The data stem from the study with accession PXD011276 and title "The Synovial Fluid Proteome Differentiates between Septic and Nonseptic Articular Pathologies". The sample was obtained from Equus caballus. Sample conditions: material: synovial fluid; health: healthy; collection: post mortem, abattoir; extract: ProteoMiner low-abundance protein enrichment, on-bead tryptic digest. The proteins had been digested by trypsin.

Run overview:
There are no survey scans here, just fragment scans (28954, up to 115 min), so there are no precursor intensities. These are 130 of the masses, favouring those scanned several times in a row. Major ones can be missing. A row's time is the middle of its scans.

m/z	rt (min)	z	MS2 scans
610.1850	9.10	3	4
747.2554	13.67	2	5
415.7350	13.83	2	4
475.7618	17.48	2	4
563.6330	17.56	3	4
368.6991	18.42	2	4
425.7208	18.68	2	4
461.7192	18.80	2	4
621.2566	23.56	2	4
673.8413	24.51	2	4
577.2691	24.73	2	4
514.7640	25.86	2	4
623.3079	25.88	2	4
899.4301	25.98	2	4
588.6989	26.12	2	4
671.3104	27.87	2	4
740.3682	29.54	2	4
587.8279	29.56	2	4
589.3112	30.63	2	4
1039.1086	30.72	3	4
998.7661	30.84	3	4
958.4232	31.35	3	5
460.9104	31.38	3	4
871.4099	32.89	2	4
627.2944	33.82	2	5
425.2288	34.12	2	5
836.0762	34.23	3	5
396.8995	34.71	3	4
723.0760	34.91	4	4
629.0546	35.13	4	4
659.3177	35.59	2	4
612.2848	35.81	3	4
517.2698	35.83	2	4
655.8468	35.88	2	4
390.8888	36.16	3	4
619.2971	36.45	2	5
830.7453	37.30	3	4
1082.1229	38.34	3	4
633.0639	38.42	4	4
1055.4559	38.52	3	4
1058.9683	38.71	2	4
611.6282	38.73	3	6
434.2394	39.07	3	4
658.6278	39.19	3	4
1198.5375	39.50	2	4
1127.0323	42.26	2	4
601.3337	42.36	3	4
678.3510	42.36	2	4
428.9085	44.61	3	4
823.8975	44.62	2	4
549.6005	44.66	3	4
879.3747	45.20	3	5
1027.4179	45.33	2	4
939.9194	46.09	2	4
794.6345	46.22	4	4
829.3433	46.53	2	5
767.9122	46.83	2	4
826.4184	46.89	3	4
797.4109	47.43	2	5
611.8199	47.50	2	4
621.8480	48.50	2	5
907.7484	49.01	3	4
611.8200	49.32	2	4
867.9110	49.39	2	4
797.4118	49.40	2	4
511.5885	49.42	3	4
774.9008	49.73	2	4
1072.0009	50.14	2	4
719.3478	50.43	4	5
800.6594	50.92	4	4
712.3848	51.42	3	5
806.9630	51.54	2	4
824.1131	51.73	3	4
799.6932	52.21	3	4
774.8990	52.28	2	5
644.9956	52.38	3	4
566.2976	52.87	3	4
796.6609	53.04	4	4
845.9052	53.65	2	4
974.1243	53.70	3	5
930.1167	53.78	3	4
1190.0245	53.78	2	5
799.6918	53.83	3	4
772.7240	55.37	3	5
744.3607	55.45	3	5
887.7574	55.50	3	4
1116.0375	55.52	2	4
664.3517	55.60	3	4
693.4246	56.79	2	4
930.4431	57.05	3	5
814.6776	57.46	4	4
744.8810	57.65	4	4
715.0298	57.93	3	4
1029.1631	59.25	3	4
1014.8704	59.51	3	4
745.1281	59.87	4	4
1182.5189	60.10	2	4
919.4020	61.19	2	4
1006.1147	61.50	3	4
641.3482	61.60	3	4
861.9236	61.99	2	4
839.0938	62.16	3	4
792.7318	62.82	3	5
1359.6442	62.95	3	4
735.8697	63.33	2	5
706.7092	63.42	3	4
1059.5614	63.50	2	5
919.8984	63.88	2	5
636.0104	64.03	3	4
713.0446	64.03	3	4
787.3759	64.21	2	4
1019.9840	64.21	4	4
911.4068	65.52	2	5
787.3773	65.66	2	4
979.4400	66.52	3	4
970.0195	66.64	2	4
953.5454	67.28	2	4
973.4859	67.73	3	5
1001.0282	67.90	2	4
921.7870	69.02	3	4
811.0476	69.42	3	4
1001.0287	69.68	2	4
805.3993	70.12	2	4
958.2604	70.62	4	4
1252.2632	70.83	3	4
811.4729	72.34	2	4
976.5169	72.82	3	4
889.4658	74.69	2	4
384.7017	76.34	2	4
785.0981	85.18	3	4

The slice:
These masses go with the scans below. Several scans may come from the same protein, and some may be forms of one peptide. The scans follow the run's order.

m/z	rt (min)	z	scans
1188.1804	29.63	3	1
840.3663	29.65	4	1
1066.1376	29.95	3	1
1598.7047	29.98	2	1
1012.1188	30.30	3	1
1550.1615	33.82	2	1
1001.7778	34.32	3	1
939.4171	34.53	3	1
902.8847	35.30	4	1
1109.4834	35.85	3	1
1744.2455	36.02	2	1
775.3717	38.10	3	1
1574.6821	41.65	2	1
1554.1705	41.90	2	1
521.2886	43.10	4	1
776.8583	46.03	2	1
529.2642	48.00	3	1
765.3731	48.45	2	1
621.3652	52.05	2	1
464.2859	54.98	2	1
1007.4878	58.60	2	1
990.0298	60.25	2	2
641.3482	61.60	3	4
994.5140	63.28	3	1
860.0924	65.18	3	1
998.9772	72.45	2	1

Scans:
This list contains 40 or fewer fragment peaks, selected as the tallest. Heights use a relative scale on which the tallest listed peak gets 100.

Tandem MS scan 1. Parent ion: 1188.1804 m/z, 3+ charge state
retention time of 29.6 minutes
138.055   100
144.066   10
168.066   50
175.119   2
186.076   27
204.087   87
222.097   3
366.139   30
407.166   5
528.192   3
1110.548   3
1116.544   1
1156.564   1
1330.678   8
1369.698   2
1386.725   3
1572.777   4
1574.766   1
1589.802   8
Marked peaks: none
Possible peptides: unknown

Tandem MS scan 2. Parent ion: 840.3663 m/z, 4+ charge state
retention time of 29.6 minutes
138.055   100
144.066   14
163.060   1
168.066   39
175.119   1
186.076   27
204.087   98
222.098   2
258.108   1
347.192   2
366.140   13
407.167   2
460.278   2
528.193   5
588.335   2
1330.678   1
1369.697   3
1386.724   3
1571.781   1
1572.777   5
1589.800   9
Marked peaks: 347.192 y3+ +AEK, 460.278 y4+ +L, 588.335 y5+ +Q, 258.108 b2+ +QE, 138.055 oxonium HexNAc fragment, 144.066 oxonium HexNAc fragment, 168.066 oxonium HexNAc-2H2O, 186.076 oxonium HexNAc-H2O, 204.087 oxonium HexNAc, 366.140 oxonium HexHexNAc, 528.193 oxonium Hex2HexNAc, 1386.724 Y0+, 1589.800 Y1+
Possible peptides:
- QELNNSLQLAEK plus an N-glycan near 1972 Da; its composition is open | probable, 90%
Protein: Clusterin (CLU, Q29482)

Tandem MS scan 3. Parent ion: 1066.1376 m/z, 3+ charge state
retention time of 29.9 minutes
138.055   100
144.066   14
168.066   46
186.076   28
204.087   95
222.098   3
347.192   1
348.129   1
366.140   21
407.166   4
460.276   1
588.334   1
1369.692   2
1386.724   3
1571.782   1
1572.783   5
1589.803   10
Marked peaks: 347.192 y3+ +AEK, 460.276 y4+ +L, 588.334 y5+ +Q, 138.055 oxonium HexNAc fragment, 144.066 oxonium HexNAc fragment, 168.066 oxonium HexNAc-2H2O, 186.076 oxonium HexNAc-H2O, 204.087 oxonium HexNAc, 366.140 oxonium HexHexNAc, 1386.724 Y0+, 1589.803 Y1+
Possible peptides:
- QELNNSLQLAEK plus an N-glycan near 1810 Da; its composition is open | probable, 90%
Protein: Clusterin (CLU, Q29482)

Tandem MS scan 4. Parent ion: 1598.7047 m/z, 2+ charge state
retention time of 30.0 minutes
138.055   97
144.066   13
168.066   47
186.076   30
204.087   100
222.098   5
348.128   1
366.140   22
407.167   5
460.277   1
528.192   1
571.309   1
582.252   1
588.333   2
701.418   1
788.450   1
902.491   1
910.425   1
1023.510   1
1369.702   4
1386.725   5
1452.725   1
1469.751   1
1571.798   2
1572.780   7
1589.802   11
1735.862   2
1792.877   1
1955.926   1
Marked peaks: 460.277 y4+, 588.333 y5+ +Q, 701.418 y6+ +L, 788.450 y7+ +S, 902.491 y8+ +N, 571.309 y5-NH3+, 582.252 b5-NH3+, 910.425 b8-NH3+, 1023.510 b9-NH3+, 138.055 oxonium HexNAc fragment, 144.066 oxonium HexNAc fragment, 168.066 oxonium HexNAc-2H2O, 186.076 oxonium HexNAc-H2O, 204.087 oxonium HexNAc, 366.140 oxonium HexHexNAc, 528.192 oxonium Hex2HexNAc, 1386.725 Y0+, 1589.802 Y1+, 1735.862 Y1+Fuc+, 1792.877 Y2+
Possible peptides:
- QELN[+1809.6661]NSLQLAEK | probable, 90%
Protein: Clusterin (CLU, Q29482)

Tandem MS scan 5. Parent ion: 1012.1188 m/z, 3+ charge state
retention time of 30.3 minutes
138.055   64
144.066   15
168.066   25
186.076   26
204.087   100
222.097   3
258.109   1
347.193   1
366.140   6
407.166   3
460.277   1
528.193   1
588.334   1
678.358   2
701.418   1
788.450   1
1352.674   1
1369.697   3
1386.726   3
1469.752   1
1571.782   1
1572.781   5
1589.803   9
Marked peaks: 347.193 y3+ +AEK, 460.277 y4+ +L, 588.334 y5+ +Q, 701.418 y6+ +L, 788.450 y7+ +S, 258.109 b2+ +QE, 138.055 oxonium HexNAc fragment, 144.066 oxonium HexNAc fragment, 168.066 oxonium HexNAc-2H2O, 186.076 oxonium HexNAc-H2O, 204.087 oxonium HexNAc, 366.140 oxonium HexHexNAc, 528.193 oxonium Hex2HexNAc, 1386.726 Y0+, 1589.803 Y1+
Possible peptides:
- QELNNSLQLAEK with an N-glycan of about 1648 Da, composition not settled | probable, 90%
Protein: Clusterin (CLU, Q29482)

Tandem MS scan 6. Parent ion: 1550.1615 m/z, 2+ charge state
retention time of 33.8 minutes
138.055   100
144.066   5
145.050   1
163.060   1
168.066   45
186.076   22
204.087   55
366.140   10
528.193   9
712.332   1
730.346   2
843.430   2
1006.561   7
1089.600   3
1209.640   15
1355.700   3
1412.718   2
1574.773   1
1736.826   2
Marked peaks: none
Possible peptides: unknown

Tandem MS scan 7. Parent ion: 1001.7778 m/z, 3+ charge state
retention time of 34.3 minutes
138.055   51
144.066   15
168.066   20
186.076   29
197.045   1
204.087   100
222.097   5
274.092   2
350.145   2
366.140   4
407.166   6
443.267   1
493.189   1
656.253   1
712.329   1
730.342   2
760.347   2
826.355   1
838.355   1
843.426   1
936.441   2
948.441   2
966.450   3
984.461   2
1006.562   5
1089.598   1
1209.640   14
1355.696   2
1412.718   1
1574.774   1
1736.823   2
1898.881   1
Marked peaks: none
Possible peptides: not identified

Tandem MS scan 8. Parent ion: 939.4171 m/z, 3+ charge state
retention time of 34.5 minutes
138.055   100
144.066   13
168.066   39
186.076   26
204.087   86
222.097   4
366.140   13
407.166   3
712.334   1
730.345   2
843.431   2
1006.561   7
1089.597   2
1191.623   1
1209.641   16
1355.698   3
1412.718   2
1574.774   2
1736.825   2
Marked peaks: none
Possible peptides: no peptide assigned

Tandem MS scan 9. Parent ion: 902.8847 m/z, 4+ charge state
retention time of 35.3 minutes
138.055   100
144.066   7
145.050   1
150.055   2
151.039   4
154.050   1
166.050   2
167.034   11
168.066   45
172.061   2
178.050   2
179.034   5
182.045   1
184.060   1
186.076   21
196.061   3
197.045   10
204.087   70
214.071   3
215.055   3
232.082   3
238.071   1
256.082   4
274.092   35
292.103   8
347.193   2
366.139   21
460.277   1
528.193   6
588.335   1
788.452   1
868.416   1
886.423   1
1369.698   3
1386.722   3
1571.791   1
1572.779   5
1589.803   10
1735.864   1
Marked peaks: 347.193 y3+ +AEK, 460.277 y4+ +L, 588.335 y5+ +Q, 788.452 y7+ +SL, 138.055 oxonium HexNAc fragment, 144.066 oxonium HexNAc fragment, 168.066 oxonium HexNAc-2H2O, 186.076 oxonium HexNAc-H2O, 204.087 oxonium HexNAc, 274.092 oxonium NeuAc-H2O, 292.103 oxonium NeuAc, 366.139 oxonium HexHexNAc, 528.193 oxonium Hex2HexNAc, 1386.722 Y0+, 1589.803 Y1+, 1735.864 Y1+Fuc+
Possible peptides:
- QELN[+2221.7878]NSLQLAEK | probable, 90%
Protein: Clusterin (CLU, Q29482)

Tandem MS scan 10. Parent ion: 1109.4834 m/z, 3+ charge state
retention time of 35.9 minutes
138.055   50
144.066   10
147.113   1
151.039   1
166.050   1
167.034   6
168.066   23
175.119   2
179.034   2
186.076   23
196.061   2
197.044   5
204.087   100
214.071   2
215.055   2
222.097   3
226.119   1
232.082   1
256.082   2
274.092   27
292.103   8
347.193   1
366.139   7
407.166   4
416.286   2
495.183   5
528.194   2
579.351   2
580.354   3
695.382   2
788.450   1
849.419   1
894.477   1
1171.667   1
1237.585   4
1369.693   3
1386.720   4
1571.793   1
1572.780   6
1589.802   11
Marked peaks: 147.113 y1+ +K, 347.193 y3+ +AE, 788.450 y7+, 138.055 oxonium HexNAc fragment, 144.066 oxonium HexNAc fragment, 168.066 oxonium HexNAc-2H2O, 186.076 oxonium HexNAc-H2O, 204.087 oxonium HexNAc, 366.139 oxonium HexHexNAc, 528.194 oxonium Hex2HexNAc, 1386.720 Y0+, 1589.802 Y1+
Possible peptides:
- QELNNSLQLAEK plus an N-glycan near 1940 Da; its composition is open | probable, 90%
Protein: Clusterin (CLU, Q29482)

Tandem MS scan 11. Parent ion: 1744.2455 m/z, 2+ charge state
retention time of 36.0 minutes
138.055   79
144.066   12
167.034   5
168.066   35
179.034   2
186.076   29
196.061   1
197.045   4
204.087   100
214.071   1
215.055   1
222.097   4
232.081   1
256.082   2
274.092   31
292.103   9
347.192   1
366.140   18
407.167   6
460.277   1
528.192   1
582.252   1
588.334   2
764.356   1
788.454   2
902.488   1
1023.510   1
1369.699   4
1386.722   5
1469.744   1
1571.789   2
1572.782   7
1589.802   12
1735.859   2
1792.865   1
Marked peaks: 347.192 y3+ +AEK, 460.277 y4+ +L, 588.334 y5+ +Q, 788.454 y7+ +SL, 902.488 y8+ +N, 582.252 b5-NH3+, 1023.510 b9-NH3+, 138.055 oxonium HexNAc fragment, 144.066 oxonium HexNAc fragment, 168.066 oxonium HexNAc-2H2O, 186.076 oxonium HexNAc-H2O, 204.087 oxonium HexNAc, 274.092 oxonium NeuAc-H2O, 292.103 oxonium NeuAc, 366.140 oxonium HexHexNAc, 528.192 oxonium Hex2HexNAc, 1386.722 Y0+, 1589.802 Y1+, 1735.859 Y1+Fuc+, 1792.865 Y2+
Possible peptides:
- QELN[+2100.7615]NSLQLAEK | probable, 90%
Protein: Clusterin (CLU, Q29482)

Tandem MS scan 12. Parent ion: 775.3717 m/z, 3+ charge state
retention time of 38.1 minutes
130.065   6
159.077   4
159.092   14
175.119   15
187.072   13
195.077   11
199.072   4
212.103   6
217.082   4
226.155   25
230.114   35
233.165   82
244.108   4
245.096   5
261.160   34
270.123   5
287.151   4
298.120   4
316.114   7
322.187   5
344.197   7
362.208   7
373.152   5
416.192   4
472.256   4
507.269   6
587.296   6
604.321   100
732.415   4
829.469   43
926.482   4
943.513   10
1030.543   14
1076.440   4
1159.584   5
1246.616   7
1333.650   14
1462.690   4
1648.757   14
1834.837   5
Marked peaks: 175.119 y1+ +R, 322.187 y2+ +F, 507.269 y4+ +GQ, 604.321 y5+ +P, 732.415 y6+ +K, 829.469 y7+ +P, 943.513 y8+ +N, 472.256 y8++, 1030.543 y9+ +S, 1159.584 y10+ +E, 1246.616 y11+ +S, 1333.650 y12+ +S, 1462.690 y13+ +E, 1648.757 y15+ +GE, 1834.837 y16+ +W, 261.160 b2+ +FI, 362.208 b3+ +T, 587.296 y5-NH3+, 926.482 y8-NH3+, 344.197 b3-H2O+, 233.165 a2+, 159.077 int(GE-CO), 187.072 int(GE), 199.072 int(ES-H2O), 212.103 int(NP), 217.082 int(ES), 226.155 int(PK), 230.114 int(TQ), 244.108 int(WG), 316.114 int(GEE), 373.152 int(WGE), 416.192 int(TQW), 159.092 immonium W
Possible peptides:
- FITQWGEESSESNPKPGQFR | secure, 99%
Protein: Precursor peptide (Q28390)

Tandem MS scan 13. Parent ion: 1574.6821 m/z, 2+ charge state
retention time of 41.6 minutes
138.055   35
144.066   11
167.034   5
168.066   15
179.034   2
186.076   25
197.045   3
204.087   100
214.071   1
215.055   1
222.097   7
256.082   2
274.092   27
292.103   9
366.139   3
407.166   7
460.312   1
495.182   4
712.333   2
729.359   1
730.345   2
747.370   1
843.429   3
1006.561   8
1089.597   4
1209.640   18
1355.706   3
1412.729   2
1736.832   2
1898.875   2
Marked peaks: 460.312 y4+, 747.370 b7+, 729.359 b7-H2O+, 730.345 b7-NH3+, 843.429 b8-NH3+, 138.055 oxonium HexNAc fragment, 144.066 oxonium HexNAc fragment, 168.066 oxonium HexNAc-2H2O, 186.076 oxonium HexNAc-H2O, 204.087 oxonium HexNAc, 274.092 oxonium NeuAc-H2O, 292.103 oxonium NeuAc, 366.139 oxonium HexHexNAc, 1006.561 Y0+, 1209.640 Y1+, 1355.706 Y1+Fuc+, 1412.729 Y2+, 1736.832 Y4+, 1898.875 Y5+
Possible peptides:
- MLN[+2141.7880]TSSLLK | probable, 90%
Protein: Clusterin (CLU, Q29482)

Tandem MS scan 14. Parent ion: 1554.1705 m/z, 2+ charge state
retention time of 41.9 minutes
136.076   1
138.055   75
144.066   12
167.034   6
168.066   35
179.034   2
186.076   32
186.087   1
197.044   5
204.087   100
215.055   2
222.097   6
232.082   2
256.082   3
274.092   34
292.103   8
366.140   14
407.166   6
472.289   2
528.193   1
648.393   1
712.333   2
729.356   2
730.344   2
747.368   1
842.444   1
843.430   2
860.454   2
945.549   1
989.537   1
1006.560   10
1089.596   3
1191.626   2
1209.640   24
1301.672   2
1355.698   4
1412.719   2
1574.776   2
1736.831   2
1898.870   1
Marked peaks: 648.393 y6+, 747.368 b7+, 860.454 b8+ +L, 729.356 b7-H2O+, 730.344 b7-NH3+, 842.444 b8-H2O+, 843.430 b8-NH3+, 138.055 oxonium HexNAc fragment, 144.066 oxonium HexNAc fragment, 168.066 oxonium HexNAc-2H2O, 186.076 oxonium HexNAc-H2O, 204.087 oxonium HexNAc, 274.092 oxonium NeuAc-H2O, 292.103 oxonium NeuAc, 366.140 oxonium HexHexNAc, 528.193 oxonium Hex2HexNAc, 1006.560 Y0+, 1209.640 Y1+, 1355.698 Y1+Fuc+, 1412.719 Y2+, 1574.776 Y3+, 1736.831 Y4+, 1898.870 Y5+
Possible peptides:
- MLN[+2100.7615]TSSLLK | probable, 90%
Protein: Clusterin (CLU, Q29482)

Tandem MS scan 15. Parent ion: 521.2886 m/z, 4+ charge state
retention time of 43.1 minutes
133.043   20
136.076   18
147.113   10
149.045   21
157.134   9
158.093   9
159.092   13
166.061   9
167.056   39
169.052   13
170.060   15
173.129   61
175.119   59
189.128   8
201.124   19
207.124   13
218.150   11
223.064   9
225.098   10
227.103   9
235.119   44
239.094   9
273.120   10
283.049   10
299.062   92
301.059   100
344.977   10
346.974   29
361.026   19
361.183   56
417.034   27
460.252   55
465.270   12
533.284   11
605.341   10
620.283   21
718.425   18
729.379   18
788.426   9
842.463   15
Marked peaks: 175.119 y1+ +R, 361.183 y3+ +AD, 460.252 y4+ +V, 620.283 y5+ +C[+57.0215], 605.341 b6+, 718.425 b7+ +L, 158.093 y1-NH3+, 273.120 y2-NH3+, 533.284 int(PHLGQ), 133.043 immonium C(cam)
Possible peptides:
- VPHSLALVPHLGQLC[+57.0215]VADR | probable, 90%
Protein: Precursor peptide (Q28390)

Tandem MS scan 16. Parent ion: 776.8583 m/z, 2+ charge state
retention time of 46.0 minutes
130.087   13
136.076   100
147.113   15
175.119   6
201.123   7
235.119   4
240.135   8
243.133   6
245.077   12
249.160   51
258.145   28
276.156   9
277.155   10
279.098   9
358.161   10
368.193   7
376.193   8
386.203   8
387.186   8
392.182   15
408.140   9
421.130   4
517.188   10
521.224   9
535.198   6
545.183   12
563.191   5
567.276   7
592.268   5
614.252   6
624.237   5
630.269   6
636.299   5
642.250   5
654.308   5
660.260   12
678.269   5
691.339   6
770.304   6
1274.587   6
Marked peaks: 147.113 y1+ +K, 276.156 y2+ +E, 567.276 y4+ +YQ, 654.308 y5+ +S, 277.155 b2+ +LY, 392.182 b3+ +D, 545.183 b4+ +E[+23.9581], 130.087 y1-NH3+, 258.145 y2-H2O+, 386.203 y3-H2O+, 387.186 y3-NH3+, 636.299 y5-H2O+, 630.269 y10-NH3++, 249.160 a2+, 517.188 a4+, 279.098 int(YD), 136.076 immonium Y
Possible peptides:
- LYDELLQSYQEK with an aluminium ion in place of three protons (+23.958 Da) (unlocalised) | probable, 90%
Protein: Clusterin (CLU, Q29482)

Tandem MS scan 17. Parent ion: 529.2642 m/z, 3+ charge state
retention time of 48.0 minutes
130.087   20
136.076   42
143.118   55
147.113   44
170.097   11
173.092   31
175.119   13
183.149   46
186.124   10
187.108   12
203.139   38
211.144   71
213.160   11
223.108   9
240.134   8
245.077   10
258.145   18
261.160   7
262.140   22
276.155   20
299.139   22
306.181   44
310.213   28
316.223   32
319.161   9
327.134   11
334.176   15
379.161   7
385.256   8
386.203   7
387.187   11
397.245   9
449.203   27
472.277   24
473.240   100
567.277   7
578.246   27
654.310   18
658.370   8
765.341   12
Compared with scan 16, the neutral mass is about 33.07 Da heavier. The peaks in common include that scan's y1+, y2+, y4+ and y5+. Shifted by that mass: that scan's b4+ to 578.246.
Marked peaks: 147.113 y1+ +K, 276.155 y2+ +E, 567.277 y4+ +YQ, 654.310 y5+ +S, 334.176 b2+ +[+57.0215]-LY, 449.203 b3+ +D, 578.246 b4+ +E, 130.087 y1-NH3+, 258.145 y2-H2O+, 386.203 y3-H2O+, 387.187 y3-NH3+, 765.341 y6-NH3+, 143.118 a1+, 306.181 a2+, 379.161 int(QSY), 136.076 immonium Y
Possible peptides:
- [+57.0215]-LYDELLQSYQEK | favoured, 75%
- none of these | outside chance, 25%
Protein: Clusterin (CLU, Q29482), if the peptide is right

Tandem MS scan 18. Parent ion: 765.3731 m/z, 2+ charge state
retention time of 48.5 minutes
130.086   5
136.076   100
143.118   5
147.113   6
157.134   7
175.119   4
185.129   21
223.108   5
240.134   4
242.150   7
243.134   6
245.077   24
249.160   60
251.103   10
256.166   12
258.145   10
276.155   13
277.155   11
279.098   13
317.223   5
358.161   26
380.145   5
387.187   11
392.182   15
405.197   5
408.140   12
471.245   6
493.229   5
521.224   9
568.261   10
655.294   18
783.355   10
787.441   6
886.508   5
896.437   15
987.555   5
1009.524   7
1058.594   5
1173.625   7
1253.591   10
Relative to scan 16, this peptide measures about 22.97 Da lighter. Recurring here: that scan's b2+, b3+, y1+ and y2+.
Marked peaks: 147.113 y1+ +K, 276.155 y2+ +E, 405.197 y3+ +Q[+0.9840], 568.261 y4+ +Y, 655.294 y5+ +S, 783.355 y6+ +Q, 896.437 y7+ +L, 1009.524 y8+ +L, 1253.591 y10+ +DE, 277.155 b2+ +LY, 392.182 b3+ +D, 521.224 b4+ +E, 130.086 y1-NH3+, 258.145 y2-H2O+, 387.187 y3-H2O+, 249.160 a2+, 493.229 a4+, 223.108 int(SY-CO), 242.150 int(LQ), 243.134 int(EL), 245.077 int(DE), 251.103 int(SY), 279.098 int(YD), 358.161 int(DEL), 380.145 int(SYQ[+0.9840]), 408.140 int(YDE), 471.245 int(DELL), 136.076 immonium Y
Possible peptides:
- LYDELLQSYQ[+0.9840]EK | secure, 99%
Protein: Clusterin (CLU, Q29482)

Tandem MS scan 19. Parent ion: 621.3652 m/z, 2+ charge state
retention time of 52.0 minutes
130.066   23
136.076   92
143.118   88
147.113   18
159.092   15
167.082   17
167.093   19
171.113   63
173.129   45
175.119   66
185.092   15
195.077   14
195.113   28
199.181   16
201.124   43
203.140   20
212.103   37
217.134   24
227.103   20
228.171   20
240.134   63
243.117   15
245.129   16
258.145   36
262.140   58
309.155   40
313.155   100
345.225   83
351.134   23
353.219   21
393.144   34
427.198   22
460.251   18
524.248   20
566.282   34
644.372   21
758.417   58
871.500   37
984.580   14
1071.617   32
Marked peaks: 175.119 y1+ +R, 345.225 y3+ +IG, 460.251 y4+ +D, 644.372 y6+ +AI, 758.417 y7+ +N, 871.500 y8+ +I, 984.580 y9+ +L, 1071.617 y10+ +S, 171.113 b2+ +AV, 258.145 b3+ +S, 240.134 b3-H2O+, 353.219 b4-H2O+, 143.118 a2+, 173.129 int(SL-CO), 201.124 int(SL)
Possible peptides:
- AVSLINAIDIGR | secure, 99%
Protein: COMM domain containing 10 (COMMD10, A0A9L0SZ72)

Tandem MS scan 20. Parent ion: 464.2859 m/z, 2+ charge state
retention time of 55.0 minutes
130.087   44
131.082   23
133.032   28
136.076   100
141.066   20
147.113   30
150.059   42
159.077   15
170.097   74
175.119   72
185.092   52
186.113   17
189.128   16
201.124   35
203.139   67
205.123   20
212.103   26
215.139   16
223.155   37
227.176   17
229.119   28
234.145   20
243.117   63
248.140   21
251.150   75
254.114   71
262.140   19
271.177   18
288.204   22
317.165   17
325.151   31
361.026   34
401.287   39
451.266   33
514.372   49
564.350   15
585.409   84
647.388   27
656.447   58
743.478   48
Marked peaks: 175.119 y1+ +R, 288.204 y2+ +L, 401.287 y3+ +I, 514.372 y4+ +L, 585.409 y5+ +A, 656.447 y6+ +A, 743.478 y7+ +S, 185.092 b2+ +[+42.0106]-AA, 271.177 y2-NH3+, 254.114 b3-H2O+, 325.151 b4-H2O+
Possible peptides:
- [+42.0106]-AASAALILR | probable, 90%
- [+42.0106]-AASAALLLR | outside chance, 5%
Protein: COMM domain containing 10 (COMMD10, A0A9L0SZ72)

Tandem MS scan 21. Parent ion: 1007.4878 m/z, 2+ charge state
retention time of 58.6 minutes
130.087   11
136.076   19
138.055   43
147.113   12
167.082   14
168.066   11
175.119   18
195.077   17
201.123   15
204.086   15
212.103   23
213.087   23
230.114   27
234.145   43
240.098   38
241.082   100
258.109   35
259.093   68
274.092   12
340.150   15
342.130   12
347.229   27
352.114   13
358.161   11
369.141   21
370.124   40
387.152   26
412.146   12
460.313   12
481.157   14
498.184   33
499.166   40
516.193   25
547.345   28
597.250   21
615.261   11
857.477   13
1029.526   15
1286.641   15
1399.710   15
Marked peaks: 147.113 y1+ +K, 234.145 y2+ +S, 347.229 y3+ +L, 460.313 y4+ +L, 547.345 y5+ +S, 857.477 y7+ +FY, 1029.526 y9+ +GD, 1399.710 y12+ +LEQ, 258.109 b2+ +QE, 387.152 b3+ +E, 516.193 b4+ +E, 615.261 b5+ +V, 130.087 y1-NH3+, 240.098 b2-H2O+, 241.082 b2-NH3+, 369.141 b3-H2O+, 370.124 b3-NH3+, 498.184 b4-H2O+, 499.166 b4-NH3+, 597.250 b5-H2O+, 230.114 a2+, 201.123 int(SL), 259.093 int(EE), 340.150 int(EEV-H2O), 358.161 int(EEV), 136.076 immonium Y
Possible peptides:
- QEEEVLEQGDFYSLLSK | secure, 99%
Protein: Precursor peptide (Q28390)

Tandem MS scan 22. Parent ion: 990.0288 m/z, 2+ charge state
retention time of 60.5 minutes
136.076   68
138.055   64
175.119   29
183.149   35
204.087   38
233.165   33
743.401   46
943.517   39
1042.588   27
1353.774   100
Marked peaks: 175.119 y1+ +R, 743.401 y6+, 943.517 y8+ +TV, 1042.588 y9+ +V, 1353.774 y12+ +PIT, 233.165 a2+, 136.076 immonium Y
Possible peptides:
- LFDSYPITVTVPE[+57.0215]VVSR | outside chance, 35%
- none of these | favoured, 65%
Protein: Clusterin (CLU, Q29482), if the peptide is right

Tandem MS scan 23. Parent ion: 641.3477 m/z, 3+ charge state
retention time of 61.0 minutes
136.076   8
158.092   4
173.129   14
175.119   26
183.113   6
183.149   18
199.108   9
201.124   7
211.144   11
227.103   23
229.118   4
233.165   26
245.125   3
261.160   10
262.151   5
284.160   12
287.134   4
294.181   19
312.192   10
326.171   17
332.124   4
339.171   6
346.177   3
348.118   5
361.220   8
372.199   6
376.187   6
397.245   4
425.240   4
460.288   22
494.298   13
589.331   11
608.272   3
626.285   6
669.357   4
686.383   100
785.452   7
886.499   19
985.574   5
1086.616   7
Marked peaks: 175.119 y1+ +R, 262.151 y2+ +S, 361.220 y3+ +V, 460.288 y4+ +V, 589.331 y5+ +E, 686.383 y6+ +P, 785.452 y7+ +V, 886.499 y8+ +T, 985.574 y9+ +V, 1086.616 y10+ +T, 261.160 b2+ +LF, 376.187 b3+ +D, 626.285 b5+ +SY, 158.092 y1-NH3+, 245.125 y2-NH3+, 669.357 y6-NH3+, 608.272 b5-H2O+, 233.165 a2+, 173.129 int(TV-CO), 183.113 int(TV-H2O), 183.149 int(PI-CO), 199.108 int(PE-CO), 201.124 int(TV), 211.144 int(PI), 227.103 int(PE), 229.118 int(EV), 294.181 int(PIT-H2O), 312.192 int(PIT), 326.171 int(VPE), 397.245 int(VTVP), 425.240 int(VPEV), 136.076 immonium Y
Possible peptides:
- LFDSYPITVTVPEVVSR | secure, 99%
Protein: Clusterin (CLU, Q29482)

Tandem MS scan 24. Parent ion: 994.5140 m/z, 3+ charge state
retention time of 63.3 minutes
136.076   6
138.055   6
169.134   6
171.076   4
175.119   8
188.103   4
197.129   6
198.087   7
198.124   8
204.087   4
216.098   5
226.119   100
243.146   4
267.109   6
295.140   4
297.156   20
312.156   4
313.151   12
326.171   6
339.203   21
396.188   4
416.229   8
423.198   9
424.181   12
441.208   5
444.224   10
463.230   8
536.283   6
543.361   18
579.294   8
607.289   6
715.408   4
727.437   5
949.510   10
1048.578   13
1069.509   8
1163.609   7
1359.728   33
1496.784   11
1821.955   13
Marked peaks: 175.119 y1+ +R, 543.361 y5+, 715.408 y7+ +GD, 949.510 y9+ +SF, 1048.578 y10+ +V, 1163.609 y11+ +D, 1359.728 y13+ +PV, 1496.784 y14+ +H, 1821.955 y17+ +PVE, 216.098 b2+ +QS, 313.151 b3+ +P, 441.208 b4+ +Q, 198.087 b2-H2O+, 295.140 b3-H2O+, 423.198 b4-H2O+, 424.181 b4-NH3+, 536.283 b5-H2O+, 188.103 a2+, 169.134 int(PV-CO), 197.129 int(PV), 198.124 int(PQ-CO), 226.119 int(PQ), 267.109 int(EH), 297.156 int(PQA), 312.156 int(PVD), 326.171 int(PVE), 339.203 int(PQL), 444.224 int(PQAF), 463.230 int(PVEH), 607.289 int(PQAFY), 136.076 immonium Y
Possible peptides:
- QSPQLPQAFYPVEHPVDVSFGDILAAR | probable, 90%
Protein: Precursor peptide (Q28390)

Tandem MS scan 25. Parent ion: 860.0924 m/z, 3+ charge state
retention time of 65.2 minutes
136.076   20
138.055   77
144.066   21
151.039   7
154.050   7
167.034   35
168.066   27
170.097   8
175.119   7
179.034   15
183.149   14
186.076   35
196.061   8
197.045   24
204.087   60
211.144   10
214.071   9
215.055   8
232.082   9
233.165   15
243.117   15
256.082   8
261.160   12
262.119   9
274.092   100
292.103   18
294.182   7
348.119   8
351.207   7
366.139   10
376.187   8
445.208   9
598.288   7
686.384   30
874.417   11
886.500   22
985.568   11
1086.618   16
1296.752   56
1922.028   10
Marked peaks: 175.119 y1+ +R, 686.384 y6+, 886.500 y8+ +TV, 985.568 y9+ +V, 1086.618 y10+ +T, 1296.752 y12+ +PI, 261.160 b2+ +LF, 376.187 b3+ +D, 445.208 b4-H2O+, 233.165 a2+, 138.055 oxonium HexNAc fragment, 144.066 oxonium HexNAc fragment, 168.066 oxonium HexNAc-2H2O, 186.076 oxonium HexNAc-H2O, 204.087 oxonium HexNAc, 274.092 oxonium NeuAc-H2O, 292.103 oxonium NeuAc, 366.139 oxonium HexHexNAc, 1922.028 Y0+, 183.149 int(PI-CO), 211.144 int(PI), 136.076 immonium Y
Possible peptides:
- LFDSYPITVTVPEVVSR, carrying O-linked sugar of composition HexNAc1Hex1NeuAc1 (+656.228 Da) at an undetermined site | probable, 90%
Protein: Clusterin (CLU, Q29482)

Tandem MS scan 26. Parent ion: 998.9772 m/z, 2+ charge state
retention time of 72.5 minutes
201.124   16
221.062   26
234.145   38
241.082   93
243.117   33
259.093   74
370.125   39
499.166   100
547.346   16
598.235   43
Against scan 21, this peptide measures about 17.02 Da lighter. Recurring here: scan 21's y2+ and y5+. Moved by the same mass: that scan's b2+ to 241.082, b3+ to 370.125, b4+ to 499.166, b5+ to 598.235.
Marked peaks: 234.145 y2+ +SK, 547.346 y5+ +SLL, 241.082 b2+ +[-17.0265]-QE, 370.125 b3+ +E, 499.166 b4+ +E, 598.235 b5+ +V, 201.124 int(SL), 259.093 int(EE)
Possible peptides:
- [-17.0265]-QEEEVLEQGDFYSLLSK | probable, 90%
Protein: Precursor peptide (Q28390)

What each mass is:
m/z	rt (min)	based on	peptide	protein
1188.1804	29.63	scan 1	unknown	-
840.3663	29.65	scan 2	QELNNSLQLAEK, glycosylated (about 1972 Da of glycan, composition uncertain)	CLU
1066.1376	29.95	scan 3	QELNNSLQLAEK plus an N-glycan near 1810 Da; its composition is open	CLU
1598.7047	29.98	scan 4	QELN[+1809.6661]NSLQLAEK	CLU
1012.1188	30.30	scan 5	QELNNSLQLAEK carrying about 1648 Da of N-glycan of unsettled composition	CLU
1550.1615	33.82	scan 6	unknown	-
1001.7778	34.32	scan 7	unknown	-
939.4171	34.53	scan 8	unknown	-
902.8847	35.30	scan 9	QELN[+2221.7878]NSLQLAEK	CLU
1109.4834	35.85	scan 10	QELNNSLQLAEK with an N-glycan of about 1940 Da, composition not settled	CLU
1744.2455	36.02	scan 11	QELN[+2100.7615]NSLQLAEK	CLU
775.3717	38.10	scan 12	FITQWGEESSESNPKPGQFR	Precursor peptide (Q28390)
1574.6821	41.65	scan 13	MLN[+2141.7880]TSSLLK	CLU
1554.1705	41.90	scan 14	MLN[+2100.7615]TSSLLK	CLU
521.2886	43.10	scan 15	VPHSLALVPHLGQLC[+57.0215]VADR	Precursor peptide (Q28390)
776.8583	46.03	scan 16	LYDELLQSYQEK plus an aluminium ion in place of three protons (+23.958 Da), site not determined	CLU
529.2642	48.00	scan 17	[+57.0215]-LYDELLQSYQEK (uncertain)	CLU, if the peptide is right
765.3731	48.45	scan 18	LYDELLQSYQ[+0.9840]EK	CLU
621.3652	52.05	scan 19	AVSLINAIDIGR	COMMD10
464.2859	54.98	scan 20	[+42.0106]-AASAALILR	COMMD10
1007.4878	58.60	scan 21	QEEEVLEQGDFYSLLSK	Precursor peptide (Q28390)
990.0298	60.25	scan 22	LFDSYPITVTVPE[+57.0215]VVSR (only a guess)	CLU, if the peptide is right
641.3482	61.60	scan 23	LFDSYPITVTVPEVVSR	CLU
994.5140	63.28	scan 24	QSPQLPQAFYPVEHPVDVSFGDILAAR	Precursor peptide (Q28390)
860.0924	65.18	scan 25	LFDSYPITVTVPEVVSR and O-linked sugar of composition HexNAc1Hex1NeuAc1 (+656.228 Da), position not fixed by the fragments	CLU
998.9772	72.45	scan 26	[-17.0265]-QEEEVLEQGDFYSLLSK	Precursor peptide (Q28390)

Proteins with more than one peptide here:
- Scans 2, 3, 4, 5, 9, 10, 11, 13, 14, 16, 18, 23 and 25: 4 peptides of Clusterin (CLU, Q29482). These scans cover residues 325-336, 340-360 and 409-425 of its 449 residues. Scans 17 and 22 may belong here too.
- Scans 12, 15, 21, 24 and 26: 4 peptides of Precursor peptide (Q28390). These scans cover residues 261-287, 378-394 and 664-702 of its 1020 residues.
- Scans 19 and 20: 2 peptides of COMM domain containing 10 (COMMD10, A0A9L0SZ72). These scans cover residues 2-10 and 18-29 of its 229 residues.